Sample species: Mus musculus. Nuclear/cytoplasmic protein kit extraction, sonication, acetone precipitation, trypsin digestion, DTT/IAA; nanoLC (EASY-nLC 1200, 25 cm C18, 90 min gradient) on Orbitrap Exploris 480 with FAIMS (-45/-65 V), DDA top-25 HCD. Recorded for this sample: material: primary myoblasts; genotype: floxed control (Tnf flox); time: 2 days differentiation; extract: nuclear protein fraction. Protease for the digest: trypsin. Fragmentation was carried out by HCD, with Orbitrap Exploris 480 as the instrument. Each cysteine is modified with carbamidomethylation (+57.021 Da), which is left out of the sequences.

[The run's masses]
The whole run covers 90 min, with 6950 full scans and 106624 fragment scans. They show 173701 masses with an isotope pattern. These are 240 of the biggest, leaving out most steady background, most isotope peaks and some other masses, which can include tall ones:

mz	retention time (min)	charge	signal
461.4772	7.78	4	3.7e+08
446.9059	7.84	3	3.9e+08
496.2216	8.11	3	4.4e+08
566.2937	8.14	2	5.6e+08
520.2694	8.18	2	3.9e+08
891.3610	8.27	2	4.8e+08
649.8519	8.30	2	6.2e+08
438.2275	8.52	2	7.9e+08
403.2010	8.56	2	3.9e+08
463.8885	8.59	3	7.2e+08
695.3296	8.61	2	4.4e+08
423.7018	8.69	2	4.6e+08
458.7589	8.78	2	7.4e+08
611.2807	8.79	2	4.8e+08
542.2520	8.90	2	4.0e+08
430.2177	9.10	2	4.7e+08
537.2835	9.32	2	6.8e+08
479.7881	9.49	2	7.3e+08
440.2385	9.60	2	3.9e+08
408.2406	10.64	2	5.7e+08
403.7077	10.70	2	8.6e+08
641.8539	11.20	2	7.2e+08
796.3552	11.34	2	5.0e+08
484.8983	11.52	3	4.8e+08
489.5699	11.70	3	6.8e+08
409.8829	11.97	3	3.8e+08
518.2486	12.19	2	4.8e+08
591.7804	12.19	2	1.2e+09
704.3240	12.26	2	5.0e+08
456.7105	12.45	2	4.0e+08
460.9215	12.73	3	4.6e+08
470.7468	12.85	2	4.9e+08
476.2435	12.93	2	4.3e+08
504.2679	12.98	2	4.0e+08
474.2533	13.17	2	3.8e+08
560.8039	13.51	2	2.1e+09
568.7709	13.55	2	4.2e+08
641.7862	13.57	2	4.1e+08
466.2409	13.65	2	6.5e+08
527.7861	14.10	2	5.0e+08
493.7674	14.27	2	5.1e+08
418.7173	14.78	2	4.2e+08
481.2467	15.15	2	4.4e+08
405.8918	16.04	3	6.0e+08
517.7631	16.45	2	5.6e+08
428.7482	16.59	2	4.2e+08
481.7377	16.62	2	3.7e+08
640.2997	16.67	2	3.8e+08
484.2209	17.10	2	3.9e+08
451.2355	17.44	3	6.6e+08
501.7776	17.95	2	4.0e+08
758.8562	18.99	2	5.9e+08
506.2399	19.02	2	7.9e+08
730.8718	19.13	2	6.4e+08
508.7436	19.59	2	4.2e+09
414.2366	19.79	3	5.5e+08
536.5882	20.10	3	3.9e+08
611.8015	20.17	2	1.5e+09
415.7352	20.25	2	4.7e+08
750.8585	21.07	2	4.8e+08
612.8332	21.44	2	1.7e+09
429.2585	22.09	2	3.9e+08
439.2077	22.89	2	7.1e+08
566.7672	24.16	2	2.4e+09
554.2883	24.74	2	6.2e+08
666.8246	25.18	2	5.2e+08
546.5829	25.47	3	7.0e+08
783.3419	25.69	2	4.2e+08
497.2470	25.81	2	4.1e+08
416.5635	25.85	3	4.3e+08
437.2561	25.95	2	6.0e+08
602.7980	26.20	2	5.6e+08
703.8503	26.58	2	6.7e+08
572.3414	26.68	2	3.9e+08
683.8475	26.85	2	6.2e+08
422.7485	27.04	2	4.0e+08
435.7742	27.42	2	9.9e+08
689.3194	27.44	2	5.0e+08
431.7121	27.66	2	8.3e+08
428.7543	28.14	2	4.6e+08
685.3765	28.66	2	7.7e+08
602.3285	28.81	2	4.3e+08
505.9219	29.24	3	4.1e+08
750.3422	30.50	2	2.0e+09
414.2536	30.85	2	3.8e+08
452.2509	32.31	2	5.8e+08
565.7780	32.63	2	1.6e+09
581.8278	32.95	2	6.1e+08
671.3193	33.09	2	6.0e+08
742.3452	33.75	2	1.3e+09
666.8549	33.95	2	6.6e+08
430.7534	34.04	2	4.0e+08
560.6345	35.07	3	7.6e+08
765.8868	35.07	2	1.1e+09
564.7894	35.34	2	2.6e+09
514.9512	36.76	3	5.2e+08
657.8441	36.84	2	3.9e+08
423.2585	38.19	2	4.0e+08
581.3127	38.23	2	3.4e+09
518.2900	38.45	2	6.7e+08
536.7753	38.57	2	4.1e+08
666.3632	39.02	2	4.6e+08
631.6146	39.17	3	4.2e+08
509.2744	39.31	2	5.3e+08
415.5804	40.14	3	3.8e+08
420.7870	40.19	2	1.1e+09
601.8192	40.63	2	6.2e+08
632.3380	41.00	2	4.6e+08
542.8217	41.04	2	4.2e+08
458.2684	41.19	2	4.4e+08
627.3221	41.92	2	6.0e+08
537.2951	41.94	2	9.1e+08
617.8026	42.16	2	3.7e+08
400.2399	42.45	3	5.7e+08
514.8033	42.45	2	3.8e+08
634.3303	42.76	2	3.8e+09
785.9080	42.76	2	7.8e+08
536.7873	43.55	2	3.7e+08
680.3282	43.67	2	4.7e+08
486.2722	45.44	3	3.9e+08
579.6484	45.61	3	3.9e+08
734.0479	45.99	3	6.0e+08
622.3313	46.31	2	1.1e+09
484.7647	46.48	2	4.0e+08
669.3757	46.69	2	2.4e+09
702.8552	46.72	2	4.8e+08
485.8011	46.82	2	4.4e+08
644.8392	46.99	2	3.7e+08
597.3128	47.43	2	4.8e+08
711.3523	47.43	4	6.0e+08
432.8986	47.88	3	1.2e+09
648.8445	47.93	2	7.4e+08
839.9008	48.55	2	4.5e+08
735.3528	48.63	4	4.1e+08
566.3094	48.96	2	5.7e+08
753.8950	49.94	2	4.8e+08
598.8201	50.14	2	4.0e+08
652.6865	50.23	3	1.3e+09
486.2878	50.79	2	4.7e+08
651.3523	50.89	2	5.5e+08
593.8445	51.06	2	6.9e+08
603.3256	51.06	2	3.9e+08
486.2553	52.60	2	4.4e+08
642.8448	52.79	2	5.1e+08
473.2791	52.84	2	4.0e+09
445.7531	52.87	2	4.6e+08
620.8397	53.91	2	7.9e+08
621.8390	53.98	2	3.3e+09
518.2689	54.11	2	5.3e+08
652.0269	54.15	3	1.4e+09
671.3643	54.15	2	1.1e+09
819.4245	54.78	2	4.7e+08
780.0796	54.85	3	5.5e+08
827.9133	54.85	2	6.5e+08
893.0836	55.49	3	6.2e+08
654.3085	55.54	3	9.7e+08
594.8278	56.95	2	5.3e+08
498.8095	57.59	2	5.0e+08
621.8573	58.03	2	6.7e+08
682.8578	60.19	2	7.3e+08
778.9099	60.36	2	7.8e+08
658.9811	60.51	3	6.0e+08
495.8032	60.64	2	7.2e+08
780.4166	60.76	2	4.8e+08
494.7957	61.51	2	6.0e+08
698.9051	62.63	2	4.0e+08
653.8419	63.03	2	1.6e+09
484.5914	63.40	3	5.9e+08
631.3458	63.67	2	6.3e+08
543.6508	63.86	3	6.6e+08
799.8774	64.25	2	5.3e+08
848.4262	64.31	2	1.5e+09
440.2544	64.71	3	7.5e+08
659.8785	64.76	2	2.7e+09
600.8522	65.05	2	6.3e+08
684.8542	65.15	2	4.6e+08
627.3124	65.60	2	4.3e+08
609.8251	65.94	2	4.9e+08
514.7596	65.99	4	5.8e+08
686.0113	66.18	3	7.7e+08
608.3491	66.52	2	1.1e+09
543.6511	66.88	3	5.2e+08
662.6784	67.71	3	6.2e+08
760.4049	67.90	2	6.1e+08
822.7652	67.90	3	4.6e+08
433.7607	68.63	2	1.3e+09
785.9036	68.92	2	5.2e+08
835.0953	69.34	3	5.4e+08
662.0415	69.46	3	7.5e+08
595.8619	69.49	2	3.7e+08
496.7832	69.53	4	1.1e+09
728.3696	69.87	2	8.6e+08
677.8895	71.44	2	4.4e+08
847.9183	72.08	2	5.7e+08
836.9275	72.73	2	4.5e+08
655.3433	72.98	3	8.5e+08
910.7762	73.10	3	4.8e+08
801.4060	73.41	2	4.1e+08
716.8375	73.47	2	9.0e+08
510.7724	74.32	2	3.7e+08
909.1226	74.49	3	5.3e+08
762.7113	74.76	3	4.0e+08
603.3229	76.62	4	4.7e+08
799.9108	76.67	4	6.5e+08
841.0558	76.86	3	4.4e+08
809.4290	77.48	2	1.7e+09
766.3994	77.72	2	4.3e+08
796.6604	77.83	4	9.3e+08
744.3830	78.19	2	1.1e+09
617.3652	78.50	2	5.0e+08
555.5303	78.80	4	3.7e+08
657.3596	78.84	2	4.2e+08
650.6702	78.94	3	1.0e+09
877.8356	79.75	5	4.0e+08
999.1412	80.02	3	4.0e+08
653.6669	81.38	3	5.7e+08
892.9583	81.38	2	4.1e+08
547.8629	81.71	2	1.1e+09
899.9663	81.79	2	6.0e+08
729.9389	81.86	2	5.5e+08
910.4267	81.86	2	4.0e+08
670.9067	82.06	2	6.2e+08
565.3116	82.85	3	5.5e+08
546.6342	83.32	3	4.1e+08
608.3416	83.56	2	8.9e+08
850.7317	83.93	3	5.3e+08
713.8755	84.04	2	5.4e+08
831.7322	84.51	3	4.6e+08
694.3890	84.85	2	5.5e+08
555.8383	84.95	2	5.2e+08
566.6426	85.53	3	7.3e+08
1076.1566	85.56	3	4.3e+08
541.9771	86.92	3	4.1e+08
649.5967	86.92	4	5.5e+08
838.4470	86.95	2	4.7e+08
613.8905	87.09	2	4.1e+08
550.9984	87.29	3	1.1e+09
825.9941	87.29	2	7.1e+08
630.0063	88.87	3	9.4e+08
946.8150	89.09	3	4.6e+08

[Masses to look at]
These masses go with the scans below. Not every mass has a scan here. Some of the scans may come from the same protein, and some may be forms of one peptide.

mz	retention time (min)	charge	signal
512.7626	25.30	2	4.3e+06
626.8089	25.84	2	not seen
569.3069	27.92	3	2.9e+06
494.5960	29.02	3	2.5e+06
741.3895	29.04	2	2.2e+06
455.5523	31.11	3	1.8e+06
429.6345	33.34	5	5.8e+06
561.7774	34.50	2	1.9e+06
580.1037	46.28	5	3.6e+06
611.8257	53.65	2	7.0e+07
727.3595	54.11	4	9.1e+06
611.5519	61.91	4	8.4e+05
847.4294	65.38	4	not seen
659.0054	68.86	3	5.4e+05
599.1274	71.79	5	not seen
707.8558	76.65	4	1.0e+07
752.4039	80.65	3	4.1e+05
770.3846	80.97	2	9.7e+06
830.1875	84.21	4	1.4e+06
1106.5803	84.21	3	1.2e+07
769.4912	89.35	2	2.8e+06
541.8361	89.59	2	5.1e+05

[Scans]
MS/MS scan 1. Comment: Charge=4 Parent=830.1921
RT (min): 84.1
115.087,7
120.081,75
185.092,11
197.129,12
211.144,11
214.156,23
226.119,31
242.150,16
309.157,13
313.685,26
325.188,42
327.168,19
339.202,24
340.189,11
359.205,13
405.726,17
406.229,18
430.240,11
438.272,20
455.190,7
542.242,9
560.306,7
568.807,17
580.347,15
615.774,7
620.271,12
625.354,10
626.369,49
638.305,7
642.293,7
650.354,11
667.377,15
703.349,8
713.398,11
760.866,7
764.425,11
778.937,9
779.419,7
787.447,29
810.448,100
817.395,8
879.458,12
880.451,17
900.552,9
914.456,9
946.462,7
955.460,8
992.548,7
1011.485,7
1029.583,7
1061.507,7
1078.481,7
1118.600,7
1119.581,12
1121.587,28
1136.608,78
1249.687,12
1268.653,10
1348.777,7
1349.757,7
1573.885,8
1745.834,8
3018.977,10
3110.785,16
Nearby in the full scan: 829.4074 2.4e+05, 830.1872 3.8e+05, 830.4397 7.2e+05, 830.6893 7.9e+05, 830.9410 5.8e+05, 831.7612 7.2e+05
Ranked matches: {"QIPLQSPDLEFGSGFQPQVLPTQPSPVAPSR": "90%"}
Identified fragments: 120.081 (immonium F); 185.092 (internal SP); 197.129 (internal PV); 211.144 (internal IP); 214.156 (a2); 226.119 (internal QP); 242.150 (b2); 309.157 (internal PTQ-H2O); 313.685 (y6^2); 325.188 (internal PQV); 327.168 (internal PTQ); 339.202 (b3); 359.205 (y3); 405.726 (y8^2); 406.229 (y8^2 isotope); 430.240 (y4); 438.272 (internal PQVL); 568.807 (y11^2); 580.347 (b5); 625.354 (y12^2); 626.369 (y6); 650.354 (b6-NH3); 667.377 (b6); 713.398 (y7); 764.425 (b7); 778.937 (y15-NH3^2); 787.447 (y15^2); 810.448 (y8); 879.458 (b8); 992.548 (b9); 1118.600 (y11-H2O); 1119.581 (y11-NH3); 1121.587 (b10); 1136.608 (y11); 1249.687 (y12); 1268.653 (b11); 1348.777 (y13); 1573.885 (y15)

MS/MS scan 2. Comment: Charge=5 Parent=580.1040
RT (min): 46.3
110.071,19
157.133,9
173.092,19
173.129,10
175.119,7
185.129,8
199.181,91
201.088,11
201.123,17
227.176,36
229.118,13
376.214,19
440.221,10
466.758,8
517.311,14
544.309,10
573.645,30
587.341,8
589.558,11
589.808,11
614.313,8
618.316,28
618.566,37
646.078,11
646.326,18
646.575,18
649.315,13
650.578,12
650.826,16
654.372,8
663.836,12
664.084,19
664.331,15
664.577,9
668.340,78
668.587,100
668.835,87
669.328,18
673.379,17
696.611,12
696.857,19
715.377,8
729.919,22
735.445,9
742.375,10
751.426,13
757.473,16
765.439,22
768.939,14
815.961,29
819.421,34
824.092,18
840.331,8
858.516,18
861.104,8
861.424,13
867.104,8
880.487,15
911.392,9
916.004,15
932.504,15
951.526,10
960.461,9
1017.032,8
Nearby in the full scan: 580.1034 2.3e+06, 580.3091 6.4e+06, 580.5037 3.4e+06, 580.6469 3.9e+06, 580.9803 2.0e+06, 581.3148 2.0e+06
Ranked matches: {"LLAEN[Deamidated]GHQMAAETAIQRPNVPHLQTR": "90%"}
Identified fragments: 110.071 (immonium H); 175.119 (y1); 199.181 (a2); 227.176 (b2); 376.214 (y6^2); 517.311 (y4); 544.309 (y14^3); 654.372 (y5); 673.379 (y11^2); 729.919 (y12^2); 751.426 (y6); 765.439 (y13^2); 815.961 (y14^2); 824.092 (y22^3); 867.104 (y23^3); 880.487 (y15^2); 916.004 (y16^2); 951.526 (y17^2); 1017.032 (y18^2)

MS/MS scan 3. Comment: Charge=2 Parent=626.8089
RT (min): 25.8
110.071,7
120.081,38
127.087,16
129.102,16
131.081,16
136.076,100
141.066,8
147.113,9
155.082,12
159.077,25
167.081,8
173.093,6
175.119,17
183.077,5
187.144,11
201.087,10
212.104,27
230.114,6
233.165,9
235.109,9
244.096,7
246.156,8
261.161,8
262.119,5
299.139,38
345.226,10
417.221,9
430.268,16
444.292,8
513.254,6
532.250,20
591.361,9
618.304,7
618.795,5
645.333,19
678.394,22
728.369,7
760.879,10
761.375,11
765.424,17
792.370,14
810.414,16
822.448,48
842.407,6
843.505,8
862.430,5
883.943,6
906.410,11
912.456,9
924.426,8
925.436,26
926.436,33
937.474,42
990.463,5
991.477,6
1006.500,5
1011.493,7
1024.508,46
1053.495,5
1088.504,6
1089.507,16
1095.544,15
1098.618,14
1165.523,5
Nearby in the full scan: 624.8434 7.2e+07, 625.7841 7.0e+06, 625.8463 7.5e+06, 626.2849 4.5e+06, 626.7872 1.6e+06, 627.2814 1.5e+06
Ranked matches: none found
Some peaks fit a peptide that may have been co-isolated: ASASDGSSFVVAR (2+), giving 159.077 (b2); 175.119 (y1); 230.114 (b3); 246.156 (y2); 345.226 (y3); 444.292 (y4); 591.361 (y5); 678.394 (y6); 765.424 (y7); 822.448 (y8); 937.474 (y9); 1024.508 (y10); 1095.544 (y11)

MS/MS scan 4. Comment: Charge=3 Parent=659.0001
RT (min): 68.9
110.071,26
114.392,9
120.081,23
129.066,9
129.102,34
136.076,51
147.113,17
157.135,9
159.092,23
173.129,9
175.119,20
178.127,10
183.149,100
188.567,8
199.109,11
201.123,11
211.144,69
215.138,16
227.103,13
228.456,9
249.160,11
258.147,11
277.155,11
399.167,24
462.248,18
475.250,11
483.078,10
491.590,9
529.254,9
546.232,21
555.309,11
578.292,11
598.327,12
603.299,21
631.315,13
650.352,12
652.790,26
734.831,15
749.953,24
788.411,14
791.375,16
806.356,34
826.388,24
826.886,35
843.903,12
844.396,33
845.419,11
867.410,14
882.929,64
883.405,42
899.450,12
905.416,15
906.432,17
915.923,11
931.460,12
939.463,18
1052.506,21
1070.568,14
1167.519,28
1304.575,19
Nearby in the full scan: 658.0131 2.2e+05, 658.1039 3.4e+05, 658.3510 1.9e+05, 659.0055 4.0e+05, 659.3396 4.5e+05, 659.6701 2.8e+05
Ranked matches: {"PLIALYHDFVSDEEAQK": "99%"}
Identified fragments: 110.071 (immonium H); 120.081 (immonium F); 129.102 (y1-H2O); 136.076 (immonium Y); 147.113 (y1); 183.149 (a2); 211.144 (b2); 249.160 (internal LY-CO); 258.147 (y2-NH3); 277.155 (internal LY); 462.248 (b8^2); 475.250 (y4); 652.790 (y11^2); 806.356 (y7); 826.388 (y14^2); 826.886 (y14^2 isotope); 882.929 (y15^2); 905.416 (y8); 906.432 (b16-NH3^2); 939.463 (y16^2); 1052.506 (y9); 1070.568 (b9); 1167.519 (y10); 1304.575 (y11)

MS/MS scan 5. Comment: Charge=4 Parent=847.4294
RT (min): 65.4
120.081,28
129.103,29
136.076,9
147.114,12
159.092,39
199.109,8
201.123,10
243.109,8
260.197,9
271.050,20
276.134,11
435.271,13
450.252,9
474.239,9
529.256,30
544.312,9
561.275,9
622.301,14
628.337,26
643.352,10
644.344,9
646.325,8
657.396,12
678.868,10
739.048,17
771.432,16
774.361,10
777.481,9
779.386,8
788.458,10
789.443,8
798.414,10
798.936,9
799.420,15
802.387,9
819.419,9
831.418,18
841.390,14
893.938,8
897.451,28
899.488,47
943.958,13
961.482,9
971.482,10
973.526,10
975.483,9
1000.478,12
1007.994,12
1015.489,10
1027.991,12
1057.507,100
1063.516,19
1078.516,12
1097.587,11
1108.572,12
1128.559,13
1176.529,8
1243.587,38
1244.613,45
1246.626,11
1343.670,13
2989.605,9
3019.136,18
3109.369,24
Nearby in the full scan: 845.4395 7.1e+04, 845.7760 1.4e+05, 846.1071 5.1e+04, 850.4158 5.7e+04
Ranked matches: {"KLGTSGLNQPTFQQTDLSQVWPEANQHFSK": "90%"}
Identified fragments: 120.081 (immonium F); 129.103 (y1-H2O); 147.114 (y1); 159.092 (immonium W); 199.109 (internal PT); 201.123 (internal LS); 243.109 (internal NQ); 276.134 (internal FQ); 450.252 (b9^2); 474.239 (internal QPTF); 529.256 (y9^2); 544.312 (b6); 622.301 (y10^2); 646.325 (y5); 657.396 (b7); 771.432 (b8); 779.386 (y13^2); 831.418 (y7); 899.488 (b9); 943.958 (y16^2); 1007.994 (y17^2); 1057.507 (y9); 1063.516 (y18-NH3^2); 1097.587 (b11); 1243.587 (y10); 1244.613 (y21^2)

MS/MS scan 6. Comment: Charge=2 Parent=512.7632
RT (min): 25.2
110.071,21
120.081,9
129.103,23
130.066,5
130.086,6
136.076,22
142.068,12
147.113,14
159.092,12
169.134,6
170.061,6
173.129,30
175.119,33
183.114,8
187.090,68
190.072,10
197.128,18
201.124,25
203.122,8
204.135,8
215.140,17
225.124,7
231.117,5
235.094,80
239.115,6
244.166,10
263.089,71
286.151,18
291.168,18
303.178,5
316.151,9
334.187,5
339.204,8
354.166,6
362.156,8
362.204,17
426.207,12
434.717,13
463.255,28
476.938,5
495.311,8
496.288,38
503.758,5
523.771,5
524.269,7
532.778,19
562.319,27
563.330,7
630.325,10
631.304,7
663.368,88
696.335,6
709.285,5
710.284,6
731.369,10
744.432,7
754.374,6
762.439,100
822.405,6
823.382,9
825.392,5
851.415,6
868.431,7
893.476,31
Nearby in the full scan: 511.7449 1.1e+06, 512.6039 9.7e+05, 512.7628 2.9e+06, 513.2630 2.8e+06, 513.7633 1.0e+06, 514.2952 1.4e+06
Ranked matches: {"MMVTVTASGK": "99%"}
Identified fragments: 129.103 (y1-H2O); 130.086 (y1-NH3); 147.113 (y1); 173.129 (internal VT-CO); 183.114 (internal VT-H2O); 201.124 (internal VT); 203.122 (internal MV-CO); 204.135 (y2); 231.117 (internal MV); 235.094 (a2); 263.089 (b2); 291.168 (y3); 362.156 (b3); 362.204 (y4); 463.255 (y5); 503.758 (parent-H2O^2); 562.319 (y6); 663.368 (y7); 744.432 (y8-H2O); 762.439 (y8); 893.476 (y9)

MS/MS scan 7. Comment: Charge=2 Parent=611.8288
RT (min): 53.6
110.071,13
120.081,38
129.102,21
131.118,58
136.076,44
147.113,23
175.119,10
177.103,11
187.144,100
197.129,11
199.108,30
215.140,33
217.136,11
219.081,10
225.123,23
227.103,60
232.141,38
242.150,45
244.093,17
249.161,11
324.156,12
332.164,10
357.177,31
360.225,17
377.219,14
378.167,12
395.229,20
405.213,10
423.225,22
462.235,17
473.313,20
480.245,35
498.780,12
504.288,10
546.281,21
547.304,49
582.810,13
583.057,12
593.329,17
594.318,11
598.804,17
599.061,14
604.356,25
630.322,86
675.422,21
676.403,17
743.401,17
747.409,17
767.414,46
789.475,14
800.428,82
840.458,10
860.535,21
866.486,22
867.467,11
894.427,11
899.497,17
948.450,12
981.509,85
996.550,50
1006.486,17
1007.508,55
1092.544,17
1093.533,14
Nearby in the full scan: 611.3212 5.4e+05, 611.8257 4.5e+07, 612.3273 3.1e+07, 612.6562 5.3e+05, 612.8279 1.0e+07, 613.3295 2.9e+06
Ranked matches: {"LQDVYMLNVK": "99%"}
Identified fragments: 129.102 (y1-H2O); 136.076 (immonium Y); 147.113 (y1); 225.123 (b2-NH3); 242.150 (b2); 357.177 (b3); 360.225 (y3); 378.167 (internal DVY); 473.313 (y4); 546.281 (y9-H2O^2); 604.356 (y5); 767.414 (y6); 866.486 (y7); 981.509 (y8); 1092.544 (y9-NH3)

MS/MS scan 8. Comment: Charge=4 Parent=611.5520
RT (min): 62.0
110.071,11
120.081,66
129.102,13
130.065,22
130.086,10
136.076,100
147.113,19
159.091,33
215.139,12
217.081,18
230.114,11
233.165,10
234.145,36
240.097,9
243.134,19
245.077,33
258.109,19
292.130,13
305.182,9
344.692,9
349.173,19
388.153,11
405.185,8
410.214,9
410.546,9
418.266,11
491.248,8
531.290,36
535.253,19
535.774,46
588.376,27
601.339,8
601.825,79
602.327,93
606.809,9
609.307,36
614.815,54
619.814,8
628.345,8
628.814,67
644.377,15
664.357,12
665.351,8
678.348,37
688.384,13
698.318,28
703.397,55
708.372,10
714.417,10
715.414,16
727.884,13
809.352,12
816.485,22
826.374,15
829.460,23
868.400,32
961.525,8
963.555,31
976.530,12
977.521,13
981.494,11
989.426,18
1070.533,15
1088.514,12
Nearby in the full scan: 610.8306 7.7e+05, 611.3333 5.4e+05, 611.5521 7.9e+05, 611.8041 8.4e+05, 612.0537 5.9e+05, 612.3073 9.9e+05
Ranked matches: {"GPVHLVHSENWVVYQYWN[Deamidated]SK": "99%"}
Identified fragments: 110.071 (immonium H); 129.102 (y1-H2O); 130.086 (y1-NH3); 136.076 (immonium Y); 147.113 (y1); 159.091 (immonium W); 234.145 (y2); 349.173 (y3); 535.253 (y4); 535.774 (b10^2); 619.814 (b11-H2O^2); 628.814 (b11^2); 678.348 (b12^2); 698.318 (y5); 727.884 (b13^2); 809.352 (y6-NH3); 826.374 (y6); 1070.533 (b10); 1088.514 (y8)

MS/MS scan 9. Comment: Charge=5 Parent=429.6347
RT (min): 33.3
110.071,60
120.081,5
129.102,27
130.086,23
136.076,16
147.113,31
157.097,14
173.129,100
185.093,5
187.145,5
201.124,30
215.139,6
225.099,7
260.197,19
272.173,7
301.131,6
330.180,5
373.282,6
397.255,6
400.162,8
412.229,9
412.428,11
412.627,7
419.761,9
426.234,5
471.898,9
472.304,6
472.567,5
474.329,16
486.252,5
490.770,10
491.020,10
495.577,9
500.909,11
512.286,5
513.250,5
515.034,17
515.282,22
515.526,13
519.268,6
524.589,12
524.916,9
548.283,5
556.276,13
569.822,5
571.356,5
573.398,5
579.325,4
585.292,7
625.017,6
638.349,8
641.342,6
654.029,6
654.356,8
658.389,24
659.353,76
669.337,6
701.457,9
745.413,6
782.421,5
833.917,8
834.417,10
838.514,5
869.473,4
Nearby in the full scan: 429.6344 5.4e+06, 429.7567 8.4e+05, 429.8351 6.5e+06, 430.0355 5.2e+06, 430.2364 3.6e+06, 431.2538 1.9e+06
Ranked matches: {"SPSHYALLHYHHGAVTLLK": "99%"}
Identified fragments: 110.071 (immonium H); 129.102 (y1-H2O); 130.086 (y1-NH3); 136.076 (immonium Y); 147.113 (y1); 157.097 (a2); 185.093 (b2); 187.145 (y3^2); 260.197 (y2); 373.282 (y3); 412.229 (y18^5); 412.428 (y18^5 isotope); 412.627 (y18^5 2nd isotope); 419.761 (y8^2); 474.329 (y4); 500.909 (b13^3); 524.589 (b14^3); 569.822 (y10^2); 573.398 (y5); 579.325 (y15^3); 585.292 (b10^2); 625.017 (y16^3); 638.349 (y11^2); 654.029 (y17^3); 669.337 (internal PSHYAL); 701.457 (y7); 838.514 (y8)

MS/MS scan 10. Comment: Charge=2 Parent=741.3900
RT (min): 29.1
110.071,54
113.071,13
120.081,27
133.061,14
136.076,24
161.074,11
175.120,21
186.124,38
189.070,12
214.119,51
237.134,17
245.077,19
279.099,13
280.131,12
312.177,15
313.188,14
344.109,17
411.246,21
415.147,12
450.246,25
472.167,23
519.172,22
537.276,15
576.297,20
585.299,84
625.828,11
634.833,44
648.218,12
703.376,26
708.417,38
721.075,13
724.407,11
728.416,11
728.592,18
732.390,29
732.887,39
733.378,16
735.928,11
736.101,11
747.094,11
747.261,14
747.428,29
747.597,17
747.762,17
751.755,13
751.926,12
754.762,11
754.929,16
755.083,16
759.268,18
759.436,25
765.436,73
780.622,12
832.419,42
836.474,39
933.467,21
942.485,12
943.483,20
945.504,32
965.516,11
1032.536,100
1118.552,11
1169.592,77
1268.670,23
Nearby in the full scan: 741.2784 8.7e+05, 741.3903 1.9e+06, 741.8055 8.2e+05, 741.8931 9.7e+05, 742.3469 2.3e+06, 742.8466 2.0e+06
Ranked matches: {"NVVHSLEATENIR": "99%"}
Identified fragments: 110.071 (immonium H); 175.120 (y1); 186.124 (a2); 214.119 (b2); 237.134 (internal VH); 313.188 (b3); 450.246 (b4); 537.276 (b5); 576.297 (y10-H2O^2); 585.299 (y10^2); 625.828 (y11-H2O^2); 634.833 (y11^2); 703.376 (y6); 732.390 (parent-H2O^2); 732.887 (parent-NH3^2); 832.419 (y7); 933.467 (b9-H2O); 945.504 (y8); 1032.536 (y9); 1169.592 (y10); 1268.670 (y11)

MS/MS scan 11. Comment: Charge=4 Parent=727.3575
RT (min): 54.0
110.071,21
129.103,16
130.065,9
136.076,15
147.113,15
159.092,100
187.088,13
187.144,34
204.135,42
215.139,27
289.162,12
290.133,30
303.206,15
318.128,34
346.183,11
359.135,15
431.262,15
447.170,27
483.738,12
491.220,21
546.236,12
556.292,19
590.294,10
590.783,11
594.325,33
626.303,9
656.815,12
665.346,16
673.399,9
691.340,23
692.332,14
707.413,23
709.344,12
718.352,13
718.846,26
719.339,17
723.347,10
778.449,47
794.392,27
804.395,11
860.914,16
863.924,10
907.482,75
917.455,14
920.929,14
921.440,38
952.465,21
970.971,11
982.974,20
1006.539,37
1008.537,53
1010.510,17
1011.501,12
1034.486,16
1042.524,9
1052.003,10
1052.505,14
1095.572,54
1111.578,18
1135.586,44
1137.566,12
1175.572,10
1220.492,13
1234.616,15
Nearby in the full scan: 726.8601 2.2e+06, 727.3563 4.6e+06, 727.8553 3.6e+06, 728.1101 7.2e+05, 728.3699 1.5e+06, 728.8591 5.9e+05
Ranked matches: {"HVDKGTAEGAVDAMLVHGQDAITVSN[Deamidated]GGR": "85%"}
Identified fragments: 110.071 (immonium H); 289.162 (y3); 346.183 (b7-H2O^2); 483.738 (b10^2); 491.220 (y5); 590.294 (y6); 590.783 (b12^2); 626.303 (b13^2); 656.815 (y13^2); 691.340 (y7); 692.332 (b7-NH3); 863.924 (y17^2); 921.440 (y18^2); 970.971 (y19^2); 1052.003 (b21^2); 1052.505 (b21^2 isotope); 1175.572 (y12)

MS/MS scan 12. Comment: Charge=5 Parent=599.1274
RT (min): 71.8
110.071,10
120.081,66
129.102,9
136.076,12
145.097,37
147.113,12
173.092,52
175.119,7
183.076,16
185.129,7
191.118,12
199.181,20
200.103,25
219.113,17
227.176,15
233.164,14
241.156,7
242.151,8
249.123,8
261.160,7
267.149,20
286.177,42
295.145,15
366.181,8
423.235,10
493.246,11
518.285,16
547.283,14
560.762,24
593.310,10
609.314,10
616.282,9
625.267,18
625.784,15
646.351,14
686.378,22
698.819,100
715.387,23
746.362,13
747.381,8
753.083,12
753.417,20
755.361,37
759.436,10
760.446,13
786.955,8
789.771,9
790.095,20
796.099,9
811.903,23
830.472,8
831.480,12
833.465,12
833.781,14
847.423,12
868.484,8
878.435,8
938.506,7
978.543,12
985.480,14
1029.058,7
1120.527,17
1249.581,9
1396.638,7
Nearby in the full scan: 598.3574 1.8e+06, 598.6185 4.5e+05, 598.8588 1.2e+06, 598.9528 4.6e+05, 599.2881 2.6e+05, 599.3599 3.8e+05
Ranked matches: {"AQFFLQLSPSHYALLHYHHGAVTLLK": "90%"}
Identified fragments: 110.071 (immonium H); 120.081 (immonium F); 129.102 (y1-H2O); 136.076 (immonium Y); 147.113 (y1); 183.076 (b2-NH3); 200.103 (b2); 686.378 (y18^3); 715.387 (y19^3); 753.083 (y20^3); 753.417 (y20^3 isotope); 786.955 (y14^2); 833.465 (y22^3); 868.484 (y15^2); 1029.058 (y18^2)

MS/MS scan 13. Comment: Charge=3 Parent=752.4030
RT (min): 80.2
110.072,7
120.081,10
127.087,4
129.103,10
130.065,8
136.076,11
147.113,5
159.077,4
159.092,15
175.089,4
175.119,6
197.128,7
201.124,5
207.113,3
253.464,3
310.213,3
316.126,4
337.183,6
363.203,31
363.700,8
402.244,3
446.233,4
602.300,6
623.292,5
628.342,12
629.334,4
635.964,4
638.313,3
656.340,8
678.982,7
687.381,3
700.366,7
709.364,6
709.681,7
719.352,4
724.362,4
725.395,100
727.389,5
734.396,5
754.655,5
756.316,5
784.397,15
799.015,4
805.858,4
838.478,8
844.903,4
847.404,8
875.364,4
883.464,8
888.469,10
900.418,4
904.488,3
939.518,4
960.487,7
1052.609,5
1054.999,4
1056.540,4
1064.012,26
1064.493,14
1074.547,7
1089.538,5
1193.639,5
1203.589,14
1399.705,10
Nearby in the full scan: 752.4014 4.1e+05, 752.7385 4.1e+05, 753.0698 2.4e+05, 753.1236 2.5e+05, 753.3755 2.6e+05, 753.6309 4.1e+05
Ranked matches: {"KDLTTELSWELTIPPEVQR": "99%"}
Identified fragments: 159.092 (immonium W); 175.119 (y1); 201.124 (internal LS); 316.126 (internal WE); 363.203 (y6^2); 402.244 (y3); 602.300 (b10^2); 628.342 (y5); 709.364 (b12^2); 725.395 (y6); 838.478 (y7); 888.469 (b8); 939.518 (y8); 1052.609 (y9); 1056.540 (b9-H2O); 1074.547 (b9); 1203.589 (b10); 1399.705 (b12-H2O)

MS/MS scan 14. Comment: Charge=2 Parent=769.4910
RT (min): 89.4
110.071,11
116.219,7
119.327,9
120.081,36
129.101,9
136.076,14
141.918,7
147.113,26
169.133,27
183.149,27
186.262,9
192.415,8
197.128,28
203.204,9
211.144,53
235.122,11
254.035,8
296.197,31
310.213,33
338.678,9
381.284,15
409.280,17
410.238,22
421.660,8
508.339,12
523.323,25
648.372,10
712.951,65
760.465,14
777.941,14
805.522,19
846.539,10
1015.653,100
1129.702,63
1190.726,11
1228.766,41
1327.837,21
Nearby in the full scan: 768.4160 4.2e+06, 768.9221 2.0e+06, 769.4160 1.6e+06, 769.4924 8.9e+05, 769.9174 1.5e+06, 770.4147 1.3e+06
Ranked matches: {"IPVVNPLLAFTLIK": "99%"}
Identified fragments: 120.081 (immonium F); 129.101 (y1-H2O); 147.113 (y1); 169.133 (internal PV-CO); 183.149 (a2); 197.128 (internal PV); 211.144 (b2); 296.197 (internal PVV); 310.213 (b3); 381.284 (a4); 409.280 (b4); 410.238 (internal PVVN); 508.339 (y9^2); 523.323 (b5); 712.951 (y13^2); 805.522 (y7); 846.539 (b8); 1015.653 (y9); 1129.702 (y10); 1228.766 (y11); 1327.837 (y12)

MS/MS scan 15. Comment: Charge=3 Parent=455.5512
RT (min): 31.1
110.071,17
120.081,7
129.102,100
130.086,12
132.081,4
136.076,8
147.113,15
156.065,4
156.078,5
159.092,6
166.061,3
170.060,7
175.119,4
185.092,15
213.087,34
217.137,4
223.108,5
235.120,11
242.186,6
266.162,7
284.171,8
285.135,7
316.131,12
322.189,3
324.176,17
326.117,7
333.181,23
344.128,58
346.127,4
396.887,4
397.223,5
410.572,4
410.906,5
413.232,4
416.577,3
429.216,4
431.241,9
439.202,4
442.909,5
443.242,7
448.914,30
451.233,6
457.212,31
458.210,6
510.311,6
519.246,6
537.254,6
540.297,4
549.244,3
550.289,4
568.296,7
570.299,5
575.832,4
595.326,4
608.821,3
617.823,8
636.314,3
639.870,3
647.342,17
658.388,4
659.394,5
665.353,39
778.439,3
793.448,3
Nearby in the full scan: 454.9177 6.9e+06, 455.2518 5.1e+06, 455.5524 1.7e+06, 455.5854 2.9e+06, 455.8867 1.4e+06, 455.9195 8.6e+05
Ranked matches: {"WIHEYGQEFR": "90%"}
Identified fragments: 110.071 (immonium H); 120.081 (immonium F); 136.076 (immonium Y); 159.092 (immonium W); 175.119 (y1); 322.189 (y2); 451.233 (y3); 636.314 (y5)

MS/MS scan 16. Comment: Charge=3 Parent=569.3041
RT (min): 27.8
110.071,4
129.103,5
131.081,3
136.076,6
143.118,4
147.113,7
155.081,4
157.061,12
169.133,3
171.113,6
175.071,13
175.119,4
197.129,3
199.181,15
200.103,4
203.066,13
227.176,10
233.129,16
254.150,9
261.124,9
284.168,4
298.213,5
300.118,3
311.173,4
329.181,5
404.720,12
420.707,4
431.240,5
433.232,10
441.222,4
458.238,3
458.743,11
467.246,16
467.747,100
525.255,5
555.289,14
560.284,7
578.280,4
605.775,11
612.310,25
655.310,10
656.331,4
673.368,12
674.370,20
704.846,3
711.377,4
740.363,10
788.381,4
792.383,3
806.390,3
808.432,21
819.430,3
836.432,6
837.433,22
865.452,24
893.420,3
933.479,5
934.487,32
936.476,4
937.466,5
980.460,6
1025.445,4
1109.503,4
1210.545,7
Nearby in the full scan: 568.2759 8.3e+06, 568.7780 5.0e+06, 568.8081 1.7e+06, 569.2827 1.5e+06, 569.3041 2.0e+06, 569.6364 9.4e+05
Ranked matches: {"LLAVVTESTDVHHER": "99%"}
Identified fragments: 110.071 (immonium H); 175.119 (y1); 199.181 (a2); 227.176 (b2); 298.213 (b3); 441.222 (y3); 578.280 (y4); 605.775 (y10^2); 655.310 (y11^2); 704.846 (y12^2); 740.363 (y13^2); 792.383 (y6); 893.420 (y7); 980.460 (y8); 1109.503 (y9); 1210.545 (y10)

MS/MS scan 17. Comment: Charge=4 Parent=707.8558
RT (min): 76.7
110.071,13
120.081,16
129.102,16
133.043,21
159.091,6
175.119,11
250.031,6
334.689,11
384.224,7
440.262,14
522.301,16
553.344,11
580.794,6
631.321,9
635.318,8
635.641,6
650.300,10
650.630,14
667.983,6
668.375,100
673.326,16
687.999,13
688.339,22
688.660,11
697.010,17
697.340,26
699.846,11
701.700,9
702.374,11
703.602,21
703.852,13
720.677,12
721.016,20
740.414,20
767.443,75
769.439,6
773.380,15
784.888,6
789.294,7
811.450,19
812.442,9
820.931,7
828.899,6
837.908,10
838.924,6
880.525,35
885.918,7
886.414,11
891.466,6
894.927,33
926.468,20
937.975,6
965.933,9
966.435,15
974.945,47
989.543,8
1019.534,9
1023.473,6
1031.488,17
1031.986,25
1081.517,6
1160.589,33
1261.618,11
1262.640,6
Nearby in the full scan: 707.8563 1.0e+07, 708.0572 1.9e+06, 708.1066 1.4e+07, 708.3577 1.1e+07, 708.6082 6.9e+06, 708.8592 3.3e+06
Ranked matches: {"RVPSIDVLCNEFHTPHDAAFFLSR": "99%"}
Identified fragments: 110.071 (immonium H); 120.081 (immonium F); 133.043 (immonium C(cam)); 175.119 (y1); 334.689 (b6^2); 384.224 (b7^2); 440.262 (b4); 522.301 (y4); 553.344 (b5); 580.794 (y10^2); 631.321 (y11^2); 650.300 (y16^3); 650.630 (y16^3 isotope); 668.375 (b6); 673.326 (b17^3); 687.999 (y17^3); 688.339 (y17^3 isotope); 697.010 (b18^3); 697.340 (b18^3 isotope); 699.846 (y12^2); 703.602 (parent-NH3^4); 703.852 (parent-NH3^4 isotope); 720.677 (b19^3); 721.016 (y18^3); 740.414 (y6); 767.443 (b7); 773.380 (y13^2); 811.450 (y7); 828.899 (y14-H2O^2); 837.908 (y14^2); 880.525 (b8); 885.918 (y15-H2O^2); 886.414 (y15-NH3^2); 894.927 (y15^2); 926.468 (y8); 965.933 (y16-H2O^2); 966.435 (y16-NH3^2); 974.945 (y16^2); 1031.488 (y17^2); 1031.986 (y17^2 isotope); 1160.589 (y10); 1261.618 (y11)

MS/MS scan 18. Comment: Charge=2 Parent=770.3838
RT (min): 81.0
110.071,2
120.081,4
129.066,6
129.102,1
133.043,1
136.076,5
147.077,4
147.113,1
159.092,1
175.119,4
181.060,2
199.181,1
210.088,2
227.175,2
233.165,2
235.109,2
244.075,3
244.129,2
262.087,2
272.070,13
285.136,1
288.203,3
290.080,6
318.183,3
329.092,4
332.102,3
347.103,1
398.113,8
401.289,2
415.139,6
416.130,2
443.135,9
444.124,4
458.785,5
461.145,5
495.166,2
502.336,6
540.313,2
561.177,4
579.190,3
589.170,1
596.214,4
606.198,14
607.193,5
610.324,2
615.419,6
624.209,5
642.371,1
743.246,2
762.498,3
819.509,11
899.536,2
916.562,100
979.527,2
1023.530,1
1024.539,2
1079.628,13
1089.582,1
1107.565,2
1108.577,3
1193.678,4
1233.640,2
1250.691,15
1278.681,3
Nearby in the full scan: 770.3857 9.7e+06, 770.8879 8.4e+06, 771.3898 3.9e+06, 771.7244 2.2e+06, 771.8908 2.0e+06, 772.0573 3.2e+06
Ranked matches: {"ECGNYPGFLTILR": "99%"}
Identified fragments: 120.081 (immonium F); 133.043 (immonium C(cam)); 136.076 (immonium Y); 175.119 (y1); 199.181 (internal IL-CO); 227.175 (internal IL); 262.087 (a2); 272.070 (b2-H2O); 288.203 (y2); 290.080 (b2); 318.183 (internal GFL); 329.092 (b3-H2O); 332.102 (internal CGN); 347.103 (b3); 401.289 (y3); 443.135 (b4-H2O); 444.124 (b4-NH3); 458.785 (y8^2); 461.145 (b4); 495.166 (internal CGNY); 502.336 (y4); 540.313 (y9^2); 596.214 (a5); 606.198 (b5-H2O); 615.419 (y5); 624.209 (b5); 819.509 (y7); 899.536 (y8-NH3); 916.562 (y8); 1079.628 (y9); 1193.678 (y10); 1250.691 (y11)

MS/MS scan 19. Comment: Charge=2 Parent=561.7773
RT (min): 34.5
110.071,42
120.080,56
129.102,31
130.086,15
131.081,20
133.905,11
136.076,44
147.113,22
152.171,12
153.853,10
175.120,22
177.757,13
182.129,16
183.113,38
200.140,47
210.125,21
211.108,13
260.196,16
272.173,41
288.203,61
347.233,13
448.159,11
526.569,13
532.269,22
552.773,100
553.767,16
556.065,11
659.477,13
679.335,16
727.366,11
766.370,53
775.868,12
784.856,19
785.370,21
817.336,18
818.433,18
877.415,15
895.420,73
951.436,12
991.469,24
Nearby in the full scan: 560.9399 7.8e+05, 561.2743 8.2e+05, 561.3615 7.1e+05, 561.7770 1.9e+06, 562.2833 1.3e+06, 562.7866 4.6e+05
Ranked matches: {"QVESFEDLR": "99%"}
Identified fragments: 120.080 (immonium F); 175.120 (y1); 200.140 (a2); 210.125 (b2-H2O); 211.108 (b2-NH3); 288.203 (y2); 532.269 (y4); 552.773 (parent-H2O^2); 679.335 (y5); 766.370 (y6); 817.336 (b7-H2O); 877.415 (y7-H2O); 895.420 (y7)

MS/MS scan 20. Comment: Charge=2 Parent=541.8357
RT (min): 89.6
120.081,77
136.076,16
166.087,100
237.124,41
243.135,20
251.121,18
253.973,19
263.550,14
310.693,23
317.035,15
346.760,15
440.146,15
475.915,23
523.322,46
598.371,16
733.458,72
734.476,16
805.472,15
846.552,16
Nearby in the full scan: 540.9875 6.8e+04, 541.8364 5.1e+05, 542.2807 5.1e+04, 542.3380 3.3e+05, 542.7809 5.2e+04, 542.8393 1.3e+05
Ranked matches: {"IPVVNPLLAF": "80%"}
Identified fragments: 120.081 (immonium F); 166.087 (y1); 237.124 (y2); 523.322 (b5); 733.458 (b7); 846.552 (b8)

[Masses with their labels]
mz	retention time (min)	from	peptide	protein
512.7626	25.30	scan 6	MMVTVTASGK	Emc1
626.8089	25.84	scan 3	unlabelled	-
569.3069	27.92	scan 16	LLAVVTESTDVHHER	Emc1
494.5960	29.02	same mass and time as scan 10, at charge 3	NVVHSLEATENIR	P4ha3
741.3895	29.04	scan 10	NVVHSLEATENIR	P4ha3
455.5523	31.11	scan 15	WIHEYGQEFR	P4ha3
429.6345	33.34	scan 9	SPSHYALLHYHHGAVTLLK	Emc1
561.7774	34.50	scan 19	QVESFEDLR	Thoc2
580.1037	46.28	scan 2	LLAEN[Deamidated]GHQMAAETAIQRPNVPHLQTR	P4ha3
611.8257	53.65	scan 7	LQDVYMLNVK	P4ha3
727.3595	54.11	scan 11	HVDKGTAEGAVDAMLVHGQDAITVSN[Deamidated]GGR	Emc1
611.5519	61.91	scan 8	GPVHLVHSENWVVYQYWN[Deamidated]SK	Emc1
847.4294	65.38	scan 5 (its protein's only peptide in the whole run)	KLGTSGLNQPTFQQTDLSQVWPEANQHFSK	Cnot1 (or a close relative) (rests on one peptide)
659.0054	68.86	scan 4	PLIALYHDFVSDEEAQK	P4ha3
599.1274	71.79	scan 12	AQFFLQLSPSHYALLHYHHGAVTLLK	Emc1
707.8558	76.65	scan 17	RVPSIDVLCNEFHTPHDAAFFLSR	Thoc2
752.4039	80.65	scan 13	KDLTTELSWELTIPPEVQR	Emc1
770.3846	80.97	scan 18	ECGNYPGFLTILR	Thoc2
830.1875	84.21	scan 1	QIPLQSPDLEFGSGFQPQVLPTQPSPVAPSR	Emc1
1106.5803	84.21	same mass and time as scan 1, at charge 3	QIPLQSPDLEFGSGFQPQVLPTQPSPVAPSR	Emc1
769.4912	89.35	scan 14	IPVVNPLLAFTLIK	a variant or close relative of P4ha3
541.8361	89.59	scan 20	IPVVNPLLAF (uncertain)	P4ha3, if the peptide is right

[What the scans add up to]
- Scans 1, 6, 8, 9, 11, 12, 13 and 16: 8 peptides of ER membrane protein complex subunit 1 (Emc1, Q8C7X2). These scans cover residues 78-106, 259-315, 539-548, 692-710, 744-758 and 784-803 of its 997 residues.
- Scans 2, 4, 7, 10, 14 and 15: 6 peptides of Prolyl 4-hydroxylase subunit alpha-3 (P4ha3, Q6W3F0) or of its close relatives. Scan 20 may belong here too.
- Scans 17, 18 and 19: 3 peptides of THO complex subunit 2 (Thoc2, B1AZI6). These scans cover residues 420-428, 796-819 and 1063-1075 of its 1594 residues.